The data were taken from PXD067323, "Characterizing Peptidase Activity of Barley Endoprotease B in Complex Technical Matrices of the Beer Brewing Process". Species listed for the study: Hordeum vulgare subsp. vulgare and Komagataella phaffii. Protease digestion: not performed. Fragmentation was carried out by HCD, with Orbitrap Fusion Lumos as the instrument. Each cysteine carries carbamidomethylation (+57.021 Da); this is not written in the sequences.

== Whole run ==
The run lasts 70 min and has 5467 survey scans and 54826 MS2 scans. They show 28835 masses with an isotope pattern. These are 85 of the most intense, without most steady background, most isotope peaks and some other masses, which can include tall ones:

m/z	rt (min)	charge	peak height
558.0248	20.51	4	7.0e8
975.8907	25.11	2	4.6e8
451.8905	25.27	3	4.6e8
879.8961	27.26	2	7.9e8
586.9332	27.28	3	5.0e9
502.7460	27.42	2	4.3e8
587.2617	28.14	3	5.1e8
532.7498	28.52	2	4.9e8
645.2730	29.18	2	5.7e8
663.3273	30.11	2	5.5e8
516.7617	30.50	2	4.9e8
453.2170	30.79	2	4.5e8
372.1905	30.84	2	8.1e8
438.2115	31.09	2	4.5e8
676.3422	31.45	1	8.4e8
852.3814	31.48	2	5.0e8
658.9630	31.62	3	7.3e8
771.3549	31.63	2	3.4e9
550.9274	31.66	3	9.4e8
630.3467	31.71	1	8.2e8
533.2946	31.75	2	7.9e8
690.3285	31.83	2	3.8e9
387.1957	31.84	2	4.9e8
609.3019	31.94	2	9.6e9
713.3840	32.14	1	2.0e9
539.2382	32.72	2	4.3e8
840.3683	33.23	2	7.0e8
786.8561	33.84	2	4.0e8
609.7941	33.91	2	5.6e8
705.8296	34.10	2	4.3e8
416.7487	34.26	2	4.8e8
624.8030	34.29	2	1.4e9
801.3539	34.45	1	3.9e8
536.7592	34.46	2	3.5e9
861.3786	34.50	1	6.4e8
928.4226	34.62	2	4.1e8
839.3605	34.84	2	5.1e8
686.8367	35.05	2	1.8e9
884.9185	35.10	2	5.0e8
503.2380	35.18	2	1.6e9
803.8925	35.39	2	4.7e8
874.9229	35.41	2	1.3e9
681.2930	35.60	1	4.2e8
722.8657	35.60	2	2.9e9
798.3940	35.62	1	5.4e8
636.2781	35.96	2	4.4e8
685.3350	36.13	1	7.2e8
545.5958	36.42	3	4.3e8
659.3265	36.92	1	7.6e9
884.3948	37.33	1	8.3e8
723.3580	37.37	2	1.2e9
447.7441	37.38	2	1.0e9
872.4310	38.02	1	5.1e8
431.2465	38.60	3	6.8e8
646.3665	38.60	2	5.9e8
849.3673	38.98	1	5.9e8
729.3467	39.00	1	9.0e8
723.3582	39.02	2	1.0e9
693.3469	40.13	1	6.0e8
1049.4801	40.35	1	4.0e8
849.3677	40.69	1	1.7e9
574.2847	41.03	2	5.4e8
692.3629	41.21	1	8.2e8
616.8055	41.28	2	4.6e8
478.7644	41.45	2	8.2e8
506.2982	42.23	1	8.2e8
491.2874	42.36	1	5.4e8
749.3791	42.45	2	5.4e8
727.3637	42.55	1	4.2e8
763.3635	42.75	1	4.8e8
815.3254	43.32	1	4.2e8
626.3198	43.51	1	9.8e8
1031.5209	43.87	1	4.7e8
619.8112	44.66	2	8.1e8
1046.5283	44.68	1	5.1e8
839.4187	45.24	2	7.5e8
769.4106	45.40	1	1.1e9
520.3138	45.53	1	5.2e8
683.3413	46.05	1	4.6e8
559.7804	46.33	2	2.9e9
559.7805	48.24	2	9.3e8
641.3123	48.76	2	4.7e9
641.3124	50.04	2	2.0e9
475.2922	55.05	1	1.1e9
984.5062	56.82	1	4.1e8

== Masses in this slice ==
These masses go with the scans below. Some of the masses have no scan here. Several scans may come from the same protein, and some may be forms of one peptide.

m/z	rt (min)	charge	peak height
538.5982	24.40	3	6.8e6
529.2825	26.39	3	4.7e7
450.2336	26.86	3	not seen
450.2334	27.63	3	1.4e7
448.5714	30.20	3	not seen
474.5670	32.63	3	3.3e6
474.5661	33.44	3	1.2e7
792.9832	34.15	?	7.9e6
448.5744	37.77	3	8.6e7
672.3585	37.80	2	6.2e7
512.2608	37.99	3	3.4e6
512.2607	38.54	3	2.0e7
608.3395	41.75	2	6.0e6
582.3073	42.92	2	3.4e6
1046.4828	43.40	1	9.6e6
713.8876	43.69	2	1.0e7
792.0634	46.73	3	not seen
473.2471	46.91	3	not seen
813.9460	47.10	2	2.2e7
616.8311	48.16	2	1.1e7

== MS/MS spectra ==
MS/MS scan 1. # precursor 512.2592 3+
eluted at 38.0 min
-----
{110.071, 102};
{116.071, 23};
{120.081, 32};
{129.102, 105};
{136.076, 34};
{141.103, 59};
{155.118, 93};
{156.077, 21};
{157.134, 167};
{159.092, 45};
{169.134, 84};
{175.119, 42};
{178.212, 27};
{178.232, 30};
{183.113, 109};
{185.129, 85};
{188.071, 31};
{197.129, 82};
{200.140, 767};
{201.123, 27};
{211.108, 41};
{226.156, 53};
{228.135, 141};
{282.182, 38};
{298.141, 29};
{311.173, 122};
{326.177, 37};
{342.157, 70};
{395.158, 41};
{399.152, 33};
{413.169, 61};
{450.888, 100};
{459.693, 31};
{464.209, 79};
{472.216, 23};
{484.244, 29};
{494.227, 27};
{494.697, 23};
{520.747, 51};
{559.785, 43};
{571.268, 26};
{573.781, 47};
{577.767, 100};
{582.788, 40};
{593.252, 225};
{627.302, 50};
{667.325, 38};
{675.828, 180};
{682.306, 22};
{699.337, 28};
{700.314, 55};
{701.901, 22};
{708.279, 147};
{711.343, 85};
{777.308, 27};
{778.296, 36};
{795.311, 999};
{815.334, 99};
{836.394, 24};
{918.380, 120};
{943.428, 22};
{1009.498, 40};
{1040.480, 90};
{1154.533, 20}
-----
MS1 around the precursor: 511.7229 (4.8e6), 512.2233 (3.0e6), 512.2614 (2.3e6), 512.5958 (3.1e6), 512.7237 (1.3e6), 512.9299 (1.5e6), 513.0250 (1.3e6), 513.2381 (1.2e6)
First choice: LAPVNPKDETQHW
Confidence: 0.99
Runners-up: none close
Source protein: Uncharacterized protein (LOC123424686, A0A8I6WGR6, Hordeum vulgare)
Marked peaks: 110.071 imm. H | 157.134 a2 | 159.092 imm. W | 185.129 b2 | 282.182 b3 | 311.173 PVN internal | 342.157 y2 | 450.888 y11³⁺ | 472.216 y7²⁺ | 520.747 y8²⁺ | 571.268 y4 | 577.767 y9²⁺ | 627.302 y10²⁺ | 667.325 y11-NH3²⁺ | 675.828 y11²⁺ | 682.306 y5-H2O | 699.337 PKDETQ internal | 700.314 y5 | 711.343 y12²⁺ | 815.334 y6 | 943.428 y7 | 1040.480 y8 | 1154.533 y9

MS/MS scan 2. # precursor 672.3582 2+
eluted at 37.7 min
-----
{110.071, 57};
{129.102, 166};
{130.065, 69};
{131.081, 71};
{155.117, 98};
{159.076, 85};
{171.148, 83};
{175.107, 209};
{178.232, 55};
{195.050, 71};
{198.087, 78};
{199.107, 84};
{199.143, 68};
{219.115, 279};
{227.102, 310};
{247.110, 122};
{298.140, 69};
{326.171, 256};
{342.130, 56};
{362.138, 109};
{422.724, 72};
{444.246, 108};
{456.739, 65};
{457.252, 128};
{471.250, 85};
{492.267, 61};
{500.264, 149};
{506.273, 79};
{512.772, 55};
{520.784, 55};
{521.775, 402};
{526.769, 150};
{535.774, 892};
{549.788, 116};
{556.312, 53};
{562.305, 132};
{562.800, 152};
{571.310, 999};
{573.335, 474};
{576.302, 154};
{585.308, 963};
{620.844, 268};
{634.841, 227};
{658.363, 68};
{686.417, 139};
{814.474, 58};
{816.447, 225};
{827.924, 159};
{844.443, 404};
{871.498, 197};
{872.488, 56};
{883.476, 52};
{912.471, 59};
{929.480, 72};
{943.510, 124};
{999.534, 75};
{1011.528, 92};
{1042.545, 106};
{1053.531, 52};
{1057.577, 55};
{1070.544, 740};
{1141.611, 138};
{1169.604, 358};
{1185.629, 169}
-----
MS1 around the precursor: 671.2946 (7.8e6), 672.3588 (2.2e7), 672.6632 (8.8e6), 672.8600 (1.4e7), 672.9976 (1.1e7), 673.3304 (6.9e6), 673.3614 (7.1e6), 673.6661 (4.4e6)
First choice: ASGAKRSWPEVVG
Confidence: 0.99
Runners-up: none close
Source protein: Uncharacterized protein (LOC123405811, M0XBS5, Hordeum vulgare)
Marked peaks: 131.081 a2 | 159.076 b2 | 171.148 VV-CO internal | 175.107 y2 | 198.087 b3-H2O | 199.107 PE-CO internal | 199.143 VV internal | 227.102 PE internal | 326.171 PEV internal | 422.724 b8²⁺ | 456.739 y8-NH3²⁺ | 471.250 b9²⁺ | 500.264 y5 | 520.784 y9-NH3²⁺ | 526.769 b10-H2O²⁺ | 535.774 b10²⁺ | 576.302 b11-H2O²⁺ | 585.308 b11²⁺ | 634.841 b12²⁺ | 658.363 b7 | 816.447 a8 | 844.443 b8 | 929.480 y8 | 1042.545 a10 | 1057.577 y9 | 1070.544 b10 | 1141.611 a11 | 1169.604 b11 | 1185.629 y11

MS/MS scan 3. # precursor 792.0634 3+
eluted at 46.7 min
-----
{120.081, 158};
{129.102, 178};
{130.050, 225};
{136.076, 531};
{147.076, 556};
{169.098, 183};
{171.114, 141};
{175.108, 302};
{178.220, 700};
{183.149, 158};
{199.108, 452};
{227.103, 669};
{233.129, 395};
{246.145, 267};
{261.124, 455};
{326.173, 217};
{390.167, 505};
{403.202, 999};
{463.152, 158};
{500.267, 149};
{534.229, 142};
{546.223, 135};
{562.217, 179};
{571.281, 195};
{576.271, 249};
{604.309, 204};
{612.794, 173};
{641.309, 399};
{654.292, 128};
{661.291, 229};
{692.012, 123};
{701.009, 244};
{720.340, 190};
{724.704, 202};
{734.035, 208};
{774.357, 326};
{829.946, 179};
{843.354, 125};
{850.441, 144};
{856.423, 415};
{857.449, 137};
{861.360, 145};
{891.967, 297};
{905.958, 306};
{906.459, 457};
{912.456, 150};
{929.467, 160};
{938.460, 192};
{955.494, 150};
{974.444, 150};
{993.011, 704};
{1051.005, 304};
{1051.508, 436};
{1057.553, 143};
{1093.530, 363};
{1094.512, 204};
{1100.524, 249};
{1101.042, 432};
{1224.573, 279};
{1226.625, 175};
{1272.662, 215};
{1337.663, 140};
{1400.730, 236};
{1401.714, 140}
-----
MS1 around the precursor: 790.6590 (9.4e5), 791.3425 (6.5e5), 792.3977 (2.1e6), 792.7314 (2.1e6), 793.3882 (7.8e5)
Compared with scan 2, the neutral mass is about 1030.47 Da heavier. Shared peaks include scan 2's y2, y5 and y8. Moved by the same mass, divided by the ion's charge: scan 2's b10²⁺ to 1051.005 (b20²⁺ here), b11²⁺ to 1100.524 (b21²⁺ here).
First choice: YPEPTEGSIGASGAKRSWPEVVG
Confidence: 0.90
Runners-up: none close
Source protein: Uncharacterized protein (LOC123405811, M0XBS5, Hordeum vulgare)
Marked peaks: 136.076 imm. Y | 175.108 y2 | 233.129 a2 | 261.124 b2 | 326.173 PEV internal | 390.167 b3 | 500.267 y5 | 843.354 b8-H2O | 861.360 b8 | 912.456 y8-NH3 | 929.467 y8 | 974.444 b9 | 993.011 y20²⁺ | 1051.005 b20²⁺ | 1051.508 b20²⁺ iso1 | 1100.524 b21²⁺ | 1272.662 y12 | 1400.730 y14

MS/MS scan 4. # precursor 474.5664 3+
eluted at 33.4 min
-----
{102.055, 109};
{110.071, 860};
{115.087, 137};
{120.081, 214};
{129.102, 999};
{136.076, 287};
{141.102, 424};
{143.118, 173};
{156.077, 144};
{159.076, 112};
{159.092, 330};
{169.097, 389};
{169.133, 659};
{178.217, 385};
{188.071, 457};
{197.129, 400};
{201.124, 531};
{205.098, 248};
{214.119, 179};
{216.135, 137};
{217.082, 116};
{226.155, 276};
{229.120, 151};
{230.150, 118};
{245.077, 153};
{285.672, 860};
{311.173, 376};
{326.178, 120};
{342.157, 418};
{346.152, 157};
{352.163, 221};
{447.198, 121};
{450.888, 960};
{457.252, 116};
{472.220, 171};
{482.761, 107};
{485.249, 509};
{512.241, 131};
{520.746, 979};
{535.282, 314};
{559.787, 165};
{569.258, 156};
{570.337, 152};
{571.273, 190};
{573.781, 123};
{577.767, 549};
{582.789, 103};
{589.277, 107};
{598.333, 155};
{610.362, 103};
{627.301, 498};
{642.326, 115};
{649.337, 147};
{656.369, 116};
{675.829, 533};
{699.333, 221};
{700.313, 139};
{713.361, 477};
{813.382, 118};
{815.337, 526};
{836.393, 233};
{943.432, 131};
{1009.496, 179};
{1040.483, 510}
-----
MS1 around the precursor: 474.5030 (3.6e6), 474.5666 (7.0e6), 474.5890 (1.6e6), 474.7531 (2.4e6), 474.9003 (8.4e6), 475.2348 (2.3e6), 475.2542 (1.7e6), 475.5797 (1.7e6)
Compared with scan 1, this peptide measures about 113.08 Da lighter. Shared peaks include that scan's y7, y7²⁺, y8, y8²⁺, y9²⁺, y10²⁺, y11²⁺ and y11³⁺.
First choice: APVNPKDETQHW
Confidence: 0.99
Runners-up: none close
Source protein: Uncharacterized protein (LOC123424686, A0A8I6WGR6, Hordeum vulgare)
Marked peaks: 102.055 imm. E | 110.071 imm. H | 141.102 a2 | 159.092 imm. W | 169.097 b2 | 205.098 y1 | 311.173 PVN internal | 342.157 y2 | 450.888 y11³⁺ | 472.220 y7²⁺ | 520.746 y8²⁺ | 569.258 y9-NH3²⁺ | 571.273 PKDET internal | 577.767 y9²⁺ | 627.301 y10²⁺ | 675.829 y11²⁺ | 699.333 PKDETQ internal | 700.313 y5 | 815.337 y6 | 943.432 y7 | 1040.483 y8

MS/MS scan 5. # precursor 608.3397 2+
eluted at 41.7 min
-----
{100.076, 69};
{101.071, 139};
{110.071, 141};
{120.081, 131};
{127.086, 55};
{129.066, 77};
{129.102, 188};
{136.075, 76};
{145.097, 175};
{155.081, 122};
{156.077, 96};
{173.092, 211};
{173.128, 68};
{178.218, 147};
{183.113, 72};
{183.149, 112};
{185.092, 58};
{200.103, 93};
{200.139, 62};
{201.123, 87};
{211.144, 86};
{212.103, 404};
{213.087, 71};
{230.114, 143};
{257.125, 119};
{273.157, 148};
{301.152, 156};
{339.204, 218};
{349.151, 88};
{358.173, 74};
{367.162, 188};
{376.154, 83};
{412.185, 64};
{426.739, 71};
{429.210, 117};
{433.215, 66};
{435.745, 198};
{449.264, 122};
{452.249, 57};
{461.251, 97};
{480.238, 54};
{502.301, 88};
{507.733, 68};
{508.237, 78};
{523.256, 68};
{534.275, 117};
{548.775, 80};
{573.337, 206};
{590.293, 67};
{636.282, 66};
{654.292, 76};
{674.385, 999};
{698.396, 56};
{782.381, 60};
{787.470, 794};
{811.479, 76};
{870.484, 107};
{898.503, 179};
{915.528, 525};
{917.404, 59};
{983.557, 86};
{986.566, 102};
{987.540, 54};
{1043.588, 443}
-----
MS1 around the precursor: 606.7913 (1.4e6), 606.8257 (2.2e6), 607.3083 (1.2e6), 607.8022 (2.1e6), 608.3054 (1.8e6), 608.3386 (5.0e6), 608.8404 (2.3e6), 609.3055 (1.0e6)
First choice: ATGAQITARIVD
Confidence: 0.99
Runners-up: none close
Source protein: Barwin domain-containing protein (LOC123441119, A0A8I7B6J1, Hordeum vulgare)
Marked peaks: 101.071 imm. Q | 129.066 GA internal | 145.097 a2 | 155.081 b2-H2O | 173.092 b2 | 200.103 AQ internal | 212.103 b3-H2O | 230.114 b3 | 257.125 GAQ internal | 273.157 a4 | 301.152 b4 | 358.173 TGAQ internal | 412.185 b5-NH3 | 426.739 b9-H2O²⁺ | 429.210 b5 | 435.745 b9²⁺ | 449.264 y8-H2O²⁺ | 502.301 y4 | 573.337 y5 | 674.385 y6 | 787.470 y7 | 870.484 b9 | 898.503 y8-NH3 | 915.528 y8 | 986.566 y9 | 1043.588 y10

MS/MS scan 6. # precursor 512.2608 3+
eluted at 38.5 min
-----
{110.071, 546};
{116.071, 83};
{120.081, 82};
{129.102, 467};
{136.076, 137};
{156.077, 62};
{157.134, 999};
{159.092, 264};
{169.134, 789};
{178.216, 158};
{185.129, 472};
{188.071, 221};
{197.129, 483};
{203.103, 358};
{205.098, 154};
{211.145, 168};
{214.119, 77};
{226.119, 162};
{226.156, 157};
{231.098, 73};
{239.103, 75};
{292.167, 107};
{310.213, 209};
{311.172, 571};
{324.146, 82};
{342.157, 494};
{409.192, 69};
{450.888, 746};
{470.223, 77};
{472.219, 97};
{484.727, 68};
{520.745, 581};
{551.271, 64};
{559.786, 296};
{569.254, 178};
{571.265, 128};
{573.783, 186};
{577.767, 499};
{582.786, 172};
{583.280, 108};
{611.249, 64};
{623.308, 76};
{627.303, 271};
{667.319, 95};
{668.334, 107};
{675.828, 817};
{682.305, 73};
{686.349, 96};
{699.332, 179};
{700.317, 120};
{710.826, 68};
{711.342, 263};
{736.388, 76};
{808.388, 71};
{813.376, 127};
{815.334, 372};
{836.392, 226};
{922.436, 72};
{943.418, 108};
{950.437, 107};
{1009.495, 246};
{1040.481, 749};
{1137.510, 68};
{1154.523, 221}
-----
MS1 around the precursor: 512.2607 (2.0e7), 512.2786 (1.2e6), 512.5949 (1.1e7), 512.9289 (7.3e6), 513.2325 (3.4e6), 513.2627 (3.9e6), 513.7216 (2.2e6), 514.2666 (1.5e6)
The same precursor as scan 1. The peaks in common include scan 1's y8, y8²⁺, y9, y9²⁺, y10²⁺, y11²⁺, y11³⁺ and y12²⁺.
First choice: LAPVNPKDETQHW
Confidence: 0.99
Runners-up: none close
Source protein: Uncharacterized protein (LOC123424686, A0A8I6WGR6, Hordeum vulgare)
Marked peaks: 110.071 imm. H | 157.134 a2 | 159.092 imm. W | 169.134 PV-CO internal | 185.129 b2 | 197.129 PV internal | 203.103 ET-CO internal | 205.098 y1 | 214.119 VN internal | 226.156 PK internal | 231.098 ET internal | 311.172 PVN internal | 324.146 y2-H2O | 342.157 y2 | 450.888 y11³⁺ | 470.223 PKDE internal | 472.219 y7²⁺ | 520.745 y8²⁺ | 569.254 y9-NH3²⁺ | 571.265 y4 | 577.767 y9²⁺ | 627.303 y10²⁺ | 667.319 y11-NH3²⁺ | 675.828 y11²⁺ | 699.332 PKDETQ internal | 711.342 y12²⁺ | 815.334 y6 | 1040.481 y8 | 1137.510 y9-NH3 | 1154.523 y9

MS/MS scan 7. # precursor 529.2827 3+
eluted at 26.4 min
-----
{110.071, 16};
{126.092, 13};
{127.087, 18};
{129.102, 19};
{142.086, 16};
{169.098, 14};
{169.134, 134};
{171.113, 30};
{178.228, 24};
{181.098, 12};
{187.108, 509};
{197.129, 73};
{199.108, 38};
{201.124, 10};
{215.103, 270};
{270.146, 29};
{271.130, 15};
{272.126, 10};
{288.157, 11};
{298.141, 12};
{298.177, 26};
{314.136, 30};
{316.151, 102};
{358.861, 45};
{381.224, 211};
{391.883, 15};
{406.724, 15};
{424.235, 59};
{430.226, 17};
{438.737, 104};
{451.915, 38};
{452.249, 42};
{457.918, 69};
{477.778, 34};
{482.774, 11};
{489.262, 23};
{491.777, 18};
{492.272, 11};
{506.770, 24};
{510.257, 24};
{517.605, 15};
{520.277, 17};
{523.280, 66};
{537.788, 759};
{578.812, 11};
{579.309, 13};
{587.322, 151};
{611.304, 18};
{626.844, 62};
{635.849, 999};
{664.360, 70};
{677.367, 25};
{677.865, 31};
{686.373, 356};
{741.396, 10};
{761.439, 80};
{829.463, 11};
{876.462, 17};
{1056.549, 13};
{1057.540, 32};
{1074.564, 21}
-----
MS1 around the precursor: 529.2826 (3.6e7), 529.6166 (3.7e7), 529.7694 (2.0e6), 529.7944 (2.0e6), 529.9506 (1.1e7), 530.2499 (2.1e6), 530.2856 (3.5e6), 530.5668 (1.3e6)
First choice: DVTPVPTDSTRRKGG
Confidence: 0.99
Runners-up: none close
Source protein: 30S ribosomal protein S11, chloroplastic (F2DFA6, Hordeum vulgare)
Marked peaks: 169.134 PV-CO internal | 171.113 TP-CO internal | 181.098 TP-H2O internal | 187.108 a2 | 197.129 PV internal | 199.108 TP internal | 201.124 VT internal | 215.103 b2 | 288.157 a3 | 298.141 b3-H2O | 298.177 VTP internal | 314.136 PTD internal | 316.151 b3 | 381.224 y7²⁺ | 424.235 y12³⁺ | 430.226 y8-NH3²⁺ | 438.737 y8²⁺ | 457.918 y13³⁺ | 489.262 y9²⁺ | 510.257 PVPTD internal | 523.280 p-H2O³⁺ | 537.788 y10²⁺ | 578.812 y11-NH3²⁺ | 579.309 y11-NH3²⁺ iso1 | 587.322 y11²⁺ | 626.844 y12-H2O²⁺ | 635.849 y12²⁺ | 677.367 y13-H2O²⁺ | 677.865 y13-NH3²⁺ | 686.373 y13²⁺ | 761.439 y7 | 876.462 y8 | 1056.549 y10-H2O | 1057.540 y10-NH3 | 1074.564 y10

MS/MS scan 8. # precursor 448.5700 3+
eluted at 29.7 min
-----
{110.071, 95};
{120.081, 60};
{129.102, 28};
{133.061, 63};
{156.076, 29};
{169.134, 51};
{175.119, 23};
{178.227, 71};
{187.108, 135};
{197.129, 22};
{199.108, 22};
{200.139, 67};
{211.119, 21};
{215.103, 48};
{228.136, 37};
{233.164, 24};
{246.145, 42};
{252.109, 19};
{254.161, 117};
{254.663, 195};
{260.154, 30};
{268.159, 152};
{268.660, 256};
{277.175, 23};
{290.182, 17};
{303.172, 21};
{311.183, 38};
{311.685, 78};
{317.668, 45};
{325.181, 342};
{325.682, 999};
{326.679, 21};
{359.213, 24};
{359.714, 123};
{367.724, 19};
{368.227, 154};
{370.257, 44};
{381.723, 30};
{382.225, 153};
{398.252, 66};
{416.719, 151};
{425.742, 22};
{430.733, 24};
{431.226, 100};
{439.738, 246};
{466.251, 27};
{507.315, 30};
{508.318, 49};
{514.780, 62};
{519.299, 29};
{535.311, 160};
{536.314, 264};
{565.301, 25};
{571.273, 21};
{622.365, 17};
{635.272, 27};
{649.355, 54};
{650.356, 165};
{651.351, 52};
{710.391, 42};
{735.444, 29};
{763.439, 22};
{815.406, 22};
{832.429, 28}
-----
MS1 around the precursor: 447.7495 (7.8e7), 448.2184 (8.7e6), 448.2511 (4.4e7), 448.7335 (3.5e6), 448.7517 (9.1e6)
Relative to scan 7, this peptide measures about 242.14 Da lighter. Shared peaks include scan 7's b2. Moved by the same mass, divided by the ion's charge: that scan's y7 to 519.299 (y4 here), y7²⁺ to 260.154 (y4²⁺ here), y8²⁺ to 317.668 (y5²⁺ here), y10 to 832.429 (y7 here), y10²⁺ to 416.719 (y7²⁺ here).
First choice: DVTPVPTDSTRR
Confidence: 0.90
Runners-up: none close
Source protein: 30S ribosomal protein S11, chloroplastic (F2DFA6, Hordeum vulgare)
Marked peaks: 175.119 y1 | 187.108 a2 | 215.103 b2 | 260.154 y4²⁺ | 317.668 y5²⁺ | 416.719 y7²⁺ | 466.251 y8²⁺ | 514.780 y9²⁺ | 519.299 y4 | 565.301 y10²⁺ | 815.406 y7-NH3 | 832.429 y7

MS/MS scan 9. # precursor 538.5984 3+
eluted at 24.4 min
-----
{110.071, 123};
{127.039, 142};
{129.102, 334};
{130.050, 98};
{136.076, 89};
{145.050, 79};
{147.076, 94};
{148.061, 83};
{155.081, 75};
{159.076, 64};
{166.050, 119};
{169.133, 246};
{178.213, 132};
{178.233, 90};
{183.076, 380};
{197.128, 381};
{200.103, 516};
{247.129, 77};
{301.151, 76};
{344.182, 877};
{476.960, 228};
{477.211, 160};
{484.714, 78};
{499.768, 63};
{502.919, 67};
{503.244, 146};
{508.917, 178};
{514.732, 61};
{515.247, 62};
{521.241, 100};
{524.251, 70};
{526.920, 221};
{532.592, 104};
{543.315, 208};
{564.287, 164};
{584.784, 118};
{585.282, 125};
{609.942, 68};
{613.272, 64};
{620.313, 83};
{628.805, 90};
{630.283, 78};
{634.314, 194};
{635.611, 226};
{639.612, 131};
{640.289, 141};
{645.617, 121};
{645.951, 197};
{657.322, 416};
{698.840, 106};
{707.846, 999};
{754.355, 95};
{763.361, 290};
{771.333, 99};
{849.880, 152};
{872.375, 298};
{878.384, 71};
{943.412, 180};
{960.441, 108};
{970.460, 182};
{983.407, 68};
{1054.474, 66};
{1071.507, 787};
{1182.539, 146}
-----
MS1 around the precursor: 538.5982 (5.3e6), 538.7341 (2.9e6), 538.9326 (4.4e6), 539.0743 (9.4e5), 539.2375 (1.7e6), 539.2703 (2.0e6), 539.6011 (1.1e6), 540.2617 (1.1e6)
First choice: AQTGEERSPDAKPVE
Confidence: 0.99
Runners-up: none close
Source protein: Predicted protein (F2DJA3, Hordeum vulgare)
Marked peaks: 130.050 y1-H2O | 148.061 y1 | 183.076 b2-NH3 | 200.103 b2 | 247.129 y2 | 301.151 b3 | 344.182 y3 | 499.768 y9²⁺ | 532.592 p-H2O³⁺ | 543.315 y5 | 564.287 y10²⁺ | 628.805 y11²⁺ | 657.322 y12²⁺ | 698.840 y13-H2O²⁺ | 707.846 y13²⁺ | 754.355 b7-H2O | 763.361 y14-NH3²⁺

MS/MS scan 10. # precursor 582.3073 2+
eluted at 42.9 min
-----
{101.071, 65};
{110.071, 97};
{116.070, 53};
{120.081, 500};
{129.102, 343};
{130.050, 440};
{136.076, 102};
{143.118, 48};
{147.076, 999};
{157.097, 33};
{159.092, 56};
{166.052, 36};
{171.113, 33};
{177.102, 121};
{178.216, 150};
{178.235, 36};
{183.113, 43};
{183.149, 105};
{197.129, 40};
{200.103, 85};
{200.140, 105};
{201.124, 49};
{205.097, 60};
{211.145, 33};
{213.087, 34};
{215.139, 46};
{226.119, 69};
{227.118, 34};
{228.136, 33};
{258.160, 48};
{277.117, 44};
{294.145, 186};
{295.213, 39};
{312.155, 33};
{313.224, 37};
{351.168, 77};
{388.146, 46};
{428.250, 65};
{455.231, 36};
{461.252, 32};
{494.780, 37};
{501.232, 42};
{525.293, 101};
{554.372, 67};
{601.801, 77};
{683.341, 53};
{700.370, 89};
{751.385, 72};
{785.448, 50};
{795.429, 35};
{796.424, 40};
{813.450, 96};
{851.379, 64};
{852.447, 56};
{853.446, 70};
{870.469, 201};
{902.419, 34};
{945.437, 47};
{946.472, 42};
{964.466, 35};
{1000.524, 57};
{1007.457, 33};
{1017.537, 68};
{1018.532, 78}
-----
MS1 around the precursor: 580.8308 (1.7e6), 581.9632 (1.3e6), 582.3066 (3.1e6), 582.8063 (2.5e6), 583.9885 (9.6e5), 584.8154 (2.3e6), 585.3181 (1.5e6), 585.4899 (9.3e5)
First choice: AKIDTNGIGFQ
Confidence: 0.95
Runners-up: none close
Source protein: Barwin domain-containing protein (LOC123441119, A0A8I7B6J1, Hordeum vulgare)
Marked peaks: 101.071 imm. Q | 120.081 imm. F | 130.050 y1-NH3 | 143.118 GI-CO internal | 147.076 y1 | 171.113 GI internal | 177.102 GF-CO internal | 183.113 b2-NH3 | 200.140 b2 | 205.097 GF internal | 228.136 GIG internal | 277.117 y2-NH3 | 294.145 y2 | 295.213 b3-H2O | 313.224 b3 | 351.168 y3 | 388.146 DTNG internal | 428.250 b4 | 683.341 b7-NH3 | 700.370 b7 | 785.448 a8 | 795.429 b8-H2O | 796.424 b8-NH3 | 813.450 b8 | 853.446 b9-NH3 | 870.469 b9 | 946.472 y9-H2O | 964.466 y9 | 1017.537 b10 | 1018.532 b10 iso1

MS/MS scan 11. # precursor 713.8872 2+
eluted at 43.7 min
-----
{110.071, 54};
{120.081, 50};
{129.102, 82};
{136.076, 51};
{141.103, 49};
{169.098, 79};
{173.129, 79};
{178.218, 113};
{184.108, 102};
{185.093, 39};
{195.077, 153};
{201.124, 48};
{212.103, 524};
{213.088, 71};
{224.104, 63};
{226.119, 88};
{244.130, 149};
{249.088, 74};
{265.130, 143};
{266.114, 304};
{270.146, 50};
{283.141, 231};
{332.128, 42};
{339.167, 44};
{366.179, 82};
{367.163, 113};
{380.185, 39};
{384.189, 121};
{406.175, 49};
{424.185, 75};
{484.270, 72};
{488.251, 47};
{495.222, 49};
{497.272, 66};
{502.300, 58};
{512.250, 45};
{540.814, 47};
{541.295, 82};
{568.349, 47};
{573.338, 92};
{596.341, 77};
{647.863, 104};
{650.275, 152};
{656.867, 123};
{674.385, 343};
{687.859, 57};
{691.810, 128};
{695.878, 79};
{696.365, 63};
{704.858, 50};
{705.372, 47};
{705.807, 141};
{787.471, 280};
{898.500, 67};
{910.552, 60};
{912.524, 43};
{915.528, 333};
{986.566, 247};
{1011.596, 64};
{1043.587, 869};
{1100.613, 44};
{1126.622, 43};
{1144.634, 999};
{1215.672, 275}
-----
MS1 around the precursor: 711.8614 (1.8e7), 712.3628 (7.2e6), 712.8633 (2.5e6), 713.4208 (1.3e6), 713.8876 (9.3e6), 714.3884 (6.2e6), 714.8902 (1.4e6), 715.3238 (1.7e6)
Compared with scan 5, the neutral mass is about 211.10 Da heavier. Shared peaks include scan 5's y4, y5, y6, y7, y8, y9 and y10. Moved by the same mass, divided by the ion's charge: scan 5's b2 to 384.189 (b4 here), b4 to 512.250 (b6 here), b9²⁺ to 541.295 (b11²⁺ here).
First choice: NPATGAQITARIVD
Confidence: 0.99
Runners-up: none close
Source protein: Barwin domain-containing protein (LOC123441119, A0A8I7B6J1, Hordeum vulgare)
Marked peaks: 141.103 PA-CO internal | 169.098 PA internal | 184.108 a2 | 195.077 b2-NH3 | 212.103 b2 | 265.130 b3-H2O | 266.114 b3-NH3 | 270.146 PAT internal | 283.141 b3 | 366.179 b4-H2O | 367.163 b4-NH3 | 384.189 b4 | 424.185 b5-NH3 | 495.222 b6-NH3 | 502.300 y4 | 512.250 b6 | 541.295 b11²⁺ | 573.338 y5 | 647.863 y13-H2O²⁺ | 656.867 y13²⁺ | 674.385 y6 | 705.372 p-NH3²⁺ | 787.471 y7 | 898.500 y8-NH3 | 915.528 y8 | 986.566 y9 | 1043.587 y10 | 1126.622 y11-H2O | 1144.634 y11 | 1215.672 y12

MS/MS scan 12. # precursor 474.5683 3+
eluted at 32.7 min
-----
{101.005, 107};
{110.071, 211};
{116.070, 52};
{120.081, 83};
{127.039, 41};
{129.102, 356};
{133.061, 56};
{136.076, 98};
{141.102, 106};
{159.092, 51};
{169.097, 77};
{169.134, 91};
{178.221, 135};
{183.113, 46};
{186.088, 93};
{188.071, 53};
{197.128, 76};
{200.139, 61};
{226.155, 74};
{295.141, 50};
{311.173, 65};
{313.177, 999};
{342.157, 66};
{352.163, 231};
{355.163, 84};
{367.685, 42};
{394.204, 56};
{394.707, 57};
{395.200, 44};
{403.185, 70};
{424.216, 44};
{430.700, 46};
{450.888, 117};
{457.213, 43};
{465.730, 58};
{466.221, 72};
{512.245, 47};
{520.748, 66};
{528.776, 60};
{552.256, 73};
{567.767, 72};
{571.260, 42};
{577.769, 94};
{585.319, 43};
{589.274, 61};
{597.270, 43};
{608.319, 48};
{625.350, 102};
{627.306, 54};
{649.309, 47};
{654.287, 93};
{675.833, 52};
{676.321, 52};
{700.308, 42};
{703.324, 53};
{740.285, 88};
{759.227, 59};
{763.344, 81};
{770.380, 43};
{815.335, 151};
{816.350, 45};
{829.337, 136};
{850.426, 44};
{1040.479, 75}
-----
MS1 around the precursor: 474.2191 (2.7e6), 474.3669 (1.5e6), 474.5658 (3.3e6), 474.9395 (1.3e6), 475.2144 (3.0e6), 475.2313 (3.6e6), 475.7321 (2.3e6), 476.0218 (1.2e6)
Same precursor as scan 4. The peaks in common include scan 4's y5, y6, y8, y8²⁺, y9²⁺, y10²⁺, y11²⁺ and y11³⁺.
First choice: APVNPKDETQHW
Confidence: 0.99
Runners-up: none close
Source protein: Uncharacterized protein (LOC123424686, A0A8I6WGR6, Hordeum vulgare)
Marked peaks: 110.071 imm. H | 141.102 a2 | 159.092 imm. W | 169.097 b2 | 342.157 y2 | 450.888 y11³⁺ | 520.748 y8²⁺ | 571.260 y4 | 577.769 y9²⁺ | 627.306 y10²⁺ | 675.833 y11²⁺ | 700.308 y5 | 815.335 y6 | 1040.479 y8

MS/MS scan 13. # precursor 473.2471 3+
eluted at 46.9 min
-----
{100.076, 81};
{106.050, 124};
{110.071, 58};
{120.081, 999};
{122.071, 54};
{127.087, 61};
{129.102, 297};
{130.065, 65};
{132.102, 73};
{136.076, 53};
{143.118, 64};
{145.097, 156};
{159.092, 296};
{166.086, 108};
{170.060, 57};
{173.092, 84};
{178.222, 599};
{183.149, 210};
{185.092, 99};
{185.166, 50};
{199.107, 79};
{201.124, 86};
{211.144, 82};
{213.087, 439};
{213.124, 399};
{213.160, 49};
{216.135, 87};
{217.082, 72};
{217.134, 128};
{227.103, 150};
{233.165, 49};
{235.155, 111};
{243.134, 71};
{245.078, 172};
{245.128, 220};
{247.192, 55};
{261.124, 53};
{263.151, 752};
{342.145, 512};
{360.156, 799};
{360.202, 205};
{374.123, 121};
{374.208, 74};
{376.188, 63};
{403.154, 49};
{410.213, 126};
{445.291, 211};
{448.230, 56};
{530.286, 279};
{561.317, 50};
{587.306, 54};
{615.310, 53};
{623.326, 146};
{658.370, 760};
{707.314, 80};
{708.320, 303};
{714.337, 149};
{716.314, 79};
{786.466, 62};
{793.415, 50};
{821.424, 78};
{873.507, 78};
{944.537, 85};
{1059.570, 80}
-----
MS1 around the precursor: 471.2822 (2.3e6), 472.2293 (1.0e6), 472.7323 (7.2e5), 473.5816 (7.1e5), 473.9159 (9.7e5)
First choice: ATWDASKPLSWR
Confidence: 0.99
Runners-up: none close
Source protein: Barwin domain-containing protein (LOC123441119, A0A8I7B6J1, Hordeum vulgare)
Marked peaks: 145.097 a2 | 159.092 imm. W | 173.092 b2 | 448.230 y3 | 530.286 y9²⁺ | 561.317 y4 | 623.326 y10²⁺ | 658.370 y5 | 786.466 y6 | 873.507 y7 | 944.537 y8 | 1059.570 y9

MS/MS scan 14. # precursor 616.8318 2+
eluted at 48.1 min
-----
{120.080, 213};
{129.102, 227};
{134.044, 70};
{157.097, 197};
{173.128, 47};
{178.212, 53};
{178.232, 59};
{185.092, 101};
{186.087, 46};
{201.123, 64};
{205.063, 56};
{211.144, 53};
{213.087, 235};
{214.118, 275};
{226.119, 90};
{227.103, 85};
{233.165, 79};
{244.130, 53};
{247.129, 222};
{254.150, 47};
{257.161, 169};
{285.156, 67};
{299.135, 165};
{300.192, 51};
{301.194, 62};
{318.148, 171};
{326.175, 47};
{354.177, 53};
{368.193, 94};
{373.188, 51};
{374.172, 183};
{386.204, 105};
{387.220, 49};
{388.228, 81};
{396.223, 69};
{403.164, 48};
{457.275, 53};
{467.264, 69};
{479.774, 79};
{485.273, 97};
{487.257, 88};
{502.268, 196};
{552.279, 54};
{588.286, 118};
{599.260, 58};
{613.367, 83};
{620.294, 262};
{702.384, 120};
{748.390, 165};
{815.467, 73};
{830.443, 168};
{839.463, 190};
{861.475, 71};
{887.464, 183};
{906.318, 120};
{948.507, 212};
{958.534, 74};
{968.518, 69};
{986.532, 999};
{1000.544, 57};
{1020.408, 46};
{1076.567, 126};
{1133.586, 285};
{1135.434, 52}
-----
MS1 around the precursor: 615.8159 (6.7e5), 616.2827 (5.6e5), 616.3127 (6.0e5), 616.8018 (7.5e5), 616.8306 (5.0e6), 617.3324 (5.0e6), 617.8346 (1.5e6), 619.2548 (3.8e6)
First choice: VGGASLKPEFID
Confidence: 0.99
Runners-up: none close
Source protein: Triosephosphate isomerase, cytosolic (LOC123442689, F2EHF8, Hordeum vulgare)
Marked peaks: 120.080 imm. F | 129.102 a2 | 134.044 y1 | 157.097 b2 | 173.128 SL-CO internal | 186.087 GGA internal | 201.123 SL internal | 214.118 b3 | 227.103 PE internal | 247.129 y2 | 257.161 a4 | 285.156 b4 | 354.177 b5-H2O | 374.172 PEF internal | 457.275 a6 | 467.264 b6-H2O | 485.273 b6 | 487.257 PEFI internal | 502.268 KPEF internal | 613.367 b7 | 620.294 y5 | 748.390 y6 | 839.463 b9 | 861.475 y7 | 948.507 y8 | 958.534 a10 | 968.518 b10-H2O | 986.532 b10 | 1076.567 y10 | 1133.586 y11

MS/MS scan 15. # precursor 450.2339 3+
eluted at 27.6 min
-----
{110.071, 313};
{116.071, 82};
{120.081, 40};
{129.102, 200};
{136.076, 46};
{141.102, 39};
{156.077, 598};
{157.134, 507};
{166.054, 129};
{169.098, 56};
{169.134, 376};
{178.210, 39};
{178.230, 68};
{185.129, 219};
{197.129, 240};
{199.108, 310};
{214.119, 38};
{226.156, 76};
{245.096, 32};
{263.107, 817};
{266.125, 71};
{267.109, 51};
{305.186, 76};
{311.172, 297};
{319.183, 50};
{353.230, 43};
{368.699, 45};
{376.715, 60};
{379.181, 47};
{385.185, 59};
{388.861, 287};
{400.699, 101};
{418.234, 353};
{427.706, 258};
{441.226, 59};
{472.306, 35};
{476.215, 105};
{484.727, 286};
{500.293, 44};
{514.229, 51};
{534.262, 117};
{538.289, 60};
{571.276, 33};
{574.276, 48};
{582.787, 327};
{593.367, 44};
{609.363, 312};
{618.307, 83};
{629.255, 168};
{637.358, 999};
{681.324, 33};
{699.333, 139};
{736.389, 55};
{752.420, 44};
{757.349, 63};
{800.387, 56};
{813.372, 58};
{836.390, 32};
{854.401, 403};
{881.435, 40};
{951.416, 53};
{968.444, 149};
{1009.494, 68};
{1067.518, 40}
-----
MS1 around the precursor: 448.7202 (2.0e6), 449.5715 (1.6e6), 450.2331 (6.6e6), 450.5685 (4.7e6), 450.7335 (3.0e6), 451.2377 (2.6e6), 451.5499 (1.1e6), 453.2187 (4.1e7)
Against scan 1, the neutral mass is about 186.08 Da lighter. Recurring here: that scan's b2. Moved by the same mass: scan 1's y2 to 156.077 (y1 here), y4 to 385.185 (y3 here), y5 to 514.229 (y4 here), y6 to 629.255 (y5 here), y7 to 757.349 (y6 here).
First choice: LAPVNPKDETQH
Confidence: 0.99
Runners-up: none close
Source protein: Uncharacterized protein (LOC123424686, A0A8I6WGR6, Hordeum vulgare)
Marked peaks: 110.071 imm. H | 141.102 AP-CO internal | 156.077 y1 | 157.134 a2 | 169.098 AP internal | 169.134 PV-CO internal | 185.129 b2 | 197.129 PV internal | 214.119 VN internal | 226.156 PK internal | 266.125 y2-H2O | 267.109 y2-NH3 | 311.172 PVN internal | 379.181 y6²⁺ | 385.185 y3 | 388.861 y10³⁺ | 418.234 b8²⁺ | 427.706 y7²⁺ | 476.215 y8-NH3²⁺ | 484.727 y8²⁺ | 514.229 y4 | 534.262 y9²⁺ | 571.276 PKDET internal | 574.276 y10-NH3²⁺ | 582.787 y10²⁺ | 618.307 y11²⁺ | 629.255 y5 | 699.333 PKDETQ internal | 757.349 y6 | 836.390 y7-H2O | 854.401 y7 | 951.416 y8-NH3 | 968.444 y8 | 1067.518 y9

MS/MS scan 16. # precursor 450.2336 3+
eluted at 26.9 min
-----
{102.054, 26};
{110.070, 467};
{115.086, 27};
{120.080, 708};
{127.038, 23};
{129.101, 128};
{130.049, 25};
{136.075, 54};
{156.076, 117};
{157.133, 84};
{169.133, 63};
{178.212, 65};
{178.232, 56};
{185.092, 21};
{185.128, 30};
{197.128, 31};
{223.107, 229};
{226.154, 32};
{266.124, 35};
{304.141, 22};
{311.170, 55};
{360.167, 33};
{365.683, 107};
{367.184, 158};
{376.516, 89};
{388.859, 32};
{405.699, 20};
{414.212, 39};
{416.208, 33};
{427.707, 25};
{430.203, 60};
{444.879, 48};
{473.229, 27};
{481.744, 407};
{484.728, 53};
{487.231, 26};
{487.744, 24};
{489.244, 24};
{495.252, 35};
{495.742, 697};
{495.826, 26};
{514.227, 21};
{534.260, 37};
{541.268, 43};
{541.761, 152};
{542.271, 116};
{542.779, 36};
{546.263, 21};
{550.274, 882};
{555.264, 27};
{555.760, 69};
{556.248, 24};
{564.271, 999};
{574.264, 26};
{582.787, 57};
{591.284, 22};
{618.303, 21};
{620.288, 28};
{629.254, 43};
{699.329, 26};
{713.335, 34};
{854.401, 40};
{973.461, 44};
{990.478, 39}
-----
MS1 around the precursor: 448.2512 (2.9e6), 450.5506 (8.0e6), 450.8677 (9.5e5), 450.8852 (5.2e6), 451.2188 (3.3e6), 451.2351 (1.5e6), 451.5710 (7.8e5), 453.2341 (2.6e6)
Same precursor as scan 15. Recurring here: scan 15's y5, y7, y7²⁺, y8²⁺, y9²⁺, y10²⁺, y10³⁺ and y11²⁺.
First choice: LAPVNPKDETQH
Confidence: 0.90
Runners-up: none close
Source protein: Uncharacterized protein (LOC123424686, A0A8I6WGR6, Hordeum vulgare)
Marked peaks: 102.054 imm. E | 110.070 imm. H | 156.076 y1 | 157.133 a2 | 185.128 b2 | 266.124 y2-H2O | 388.859 y10³⁺ | 427.707 y7²⁺ | 484.728 y8²⁺ | 514.227 y4 | 534.260 y9²⁺ | 574.264 y10-NH3²⁺ | 582.787 y10²⁺ | 618.303 y11²⁺ | 629.254 y5 | 854.401 y7

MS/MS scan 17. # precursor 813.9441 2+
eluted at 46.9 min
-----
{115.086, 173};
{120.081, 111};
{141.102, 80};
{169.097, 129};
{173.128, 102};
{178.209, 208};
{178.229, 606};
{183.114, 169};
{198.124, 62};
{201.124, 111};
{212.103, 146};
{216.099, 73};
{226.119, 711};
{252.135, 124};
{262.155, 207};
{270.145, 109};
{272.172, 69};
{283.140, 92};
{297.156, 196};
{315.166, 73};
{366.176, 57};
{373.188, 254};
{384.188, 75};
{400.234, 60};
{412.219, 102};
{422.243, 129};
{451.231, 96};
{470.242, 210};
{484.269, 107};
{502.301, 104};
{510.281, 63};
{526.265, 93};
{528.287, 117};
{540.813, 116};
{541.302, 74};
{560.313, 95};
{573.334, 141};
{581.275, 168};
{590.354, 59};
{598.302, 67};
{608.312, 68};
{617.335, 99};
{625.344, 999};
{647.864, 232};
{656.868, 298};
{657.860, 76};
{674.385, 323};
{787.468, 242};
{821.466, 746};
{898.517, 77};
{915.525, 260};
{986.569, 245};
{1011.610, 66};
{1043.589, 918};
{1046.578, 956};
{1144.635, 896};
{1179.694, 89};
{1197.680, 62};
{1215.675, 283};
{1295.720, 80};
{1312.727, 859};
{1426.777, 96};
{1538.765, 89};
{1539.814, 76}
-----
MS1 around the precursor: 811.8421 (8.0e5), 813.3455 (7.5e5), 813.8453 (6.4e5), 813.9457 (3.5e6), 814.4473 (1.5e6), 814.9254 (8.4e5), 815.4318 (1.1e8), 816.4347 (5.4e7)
Relative to scan 11, the neutral mass is about 200.11 Da heavier. Shared peaks include that scan's y6, y7, y8, y9, y10, y11, y12 and y13²⁺. Shifted by that mass: that scan's b2 to 412.219 (b4 here).
First choice: VTNPATGAQITARIVD
Confidence: 0.99
Runners-up: none close
Source protein: Barwin domain-containing protein (LOC123441119, A0A8I7B6J1, Hordeum vulgare)
Marked peaks: 141.102 PA-CO internal | 169.097 PA internal | 173.128 a2 | 183.114 b2-H2O | 201.124 b2 | 212.103 NP internal | 216.099 TN internal | 252.135 PAT-H2O internal | 270.145 PAT internal | 283.140 NPA internal | 297.156 b3-H2O | 315.166 b3 | 384.188 TNPA internal | 412.219 b4 | 502.301 y4 | 526.265 PATGAQ internal | 573.334 y5 | 647.864 y13-H2O²⁺ | 656.868 y13²⁺ | 674.385 y6 | 787.468 y7 | 915.525 y8 | 986.569 y9 | 1043.589 y10 | 1144.635 y11 | 1197.680 y12-H2O | 1215.675 y12 | 1312.727 y13 | 1426.777 y14

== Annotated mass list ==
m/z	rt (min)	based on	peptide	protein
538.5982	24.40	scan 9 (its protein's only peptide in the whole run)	AQTGEERSPDAKPVE	Predicted protein (F2DJA3) (rests on one peptide)
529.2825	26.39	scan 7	DVTPVPTDSTRRKGG	30S ribosomal protein S11, chloroplastic (F2DFA6)
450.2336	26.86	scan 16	LAPVNPKDETQH	Uncharacterized protein (A0A8I6WGR6)
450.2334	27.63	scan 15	LAPVNPKDETQH	Uncharacterized protein (A0A8I6WGR6)
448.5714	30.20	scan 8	DVTPVPTDSTRR	30S ribosomal protein S11, chloroplastic (F2DFA6)
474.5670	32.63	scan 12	APVNPKDETQHW	Uncharacterized protein (A0A8I6WGR6)
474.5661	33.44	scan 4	APVNPKDETQHW	Uncharacterized protein (A0A8I6WGR6)
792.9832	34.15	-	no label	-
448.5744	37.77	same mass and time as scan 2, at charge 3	ASGAKRSWPEVVG	Uncharacterized protein (M0XBS5)
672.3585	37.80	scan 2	ASGAKRSWPEVVG	Uncharacterized protein (M0XBS5)
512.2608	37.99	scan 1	LAPVNPKDETQHW	Uncharacterized protein (A0A8I6WGR6)
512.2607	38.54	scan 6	LAPVNPKDETQHW	Uncharacterized protein (A0A8I6WGR6)
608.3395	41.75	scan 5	ATGAQITARIVD	Barwin domain-containing protein (A0A8I7B6J1)
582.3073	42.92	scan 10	AKIDTNGIGFQ	Barwin domain-containing protein (A0A8I7B6J1)
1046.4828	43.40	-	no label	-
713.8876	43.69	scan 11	NPATGAQITARIVD	Barwin domain-containing protein (A0A8I7B6J1)
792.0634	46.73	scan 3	YPEPTEGSIGASGAKRSWPEVVG	Uncharacterized protein (M0XBS5)
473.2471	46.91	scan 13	ATWDASKPLSWR	Barwin domain-containing protein (A0A8I7B6J1)
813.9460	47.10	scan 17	VTNPATGAQITARIVD	Barwin domain-containing protein (A0A8I7B6J1)
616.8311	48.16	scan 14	VGGASLKPEFID	Triosephosphate isomerase, cytosolic (F2EHF8)

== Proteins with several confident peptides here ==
- Scans 1, 4, 6, 12, 15 and 16: 3 peptides of Uncharacterized protein (LOC123424686, A0A8I6WGR6, Hordeum vulgare). These scans cover residues 43-55 of its 347 residues.
- Scans 2 and 3: 2 peptides of Uncharacterized protein (LOC123405811, M0XBS5, Hordeum vulgare). These scans cover residues 11-33 of its 83 residues.
- Scans 5, 10, 11, 13 and 17: 5 peptides of Barwin domain-containing protein (LOC123441119, A0A8I7B6J1, Hordeum vulgare). These scans cover residues 53-64, 90-105 and 121-131 of its 146 residues.
- Scans 7 and 8: 2 peptides of 30S ribosomal protein S11, chloroplastic (F2DFA6, Hordeum vulgare). These scans cover residues 131-145 of its 151 residues.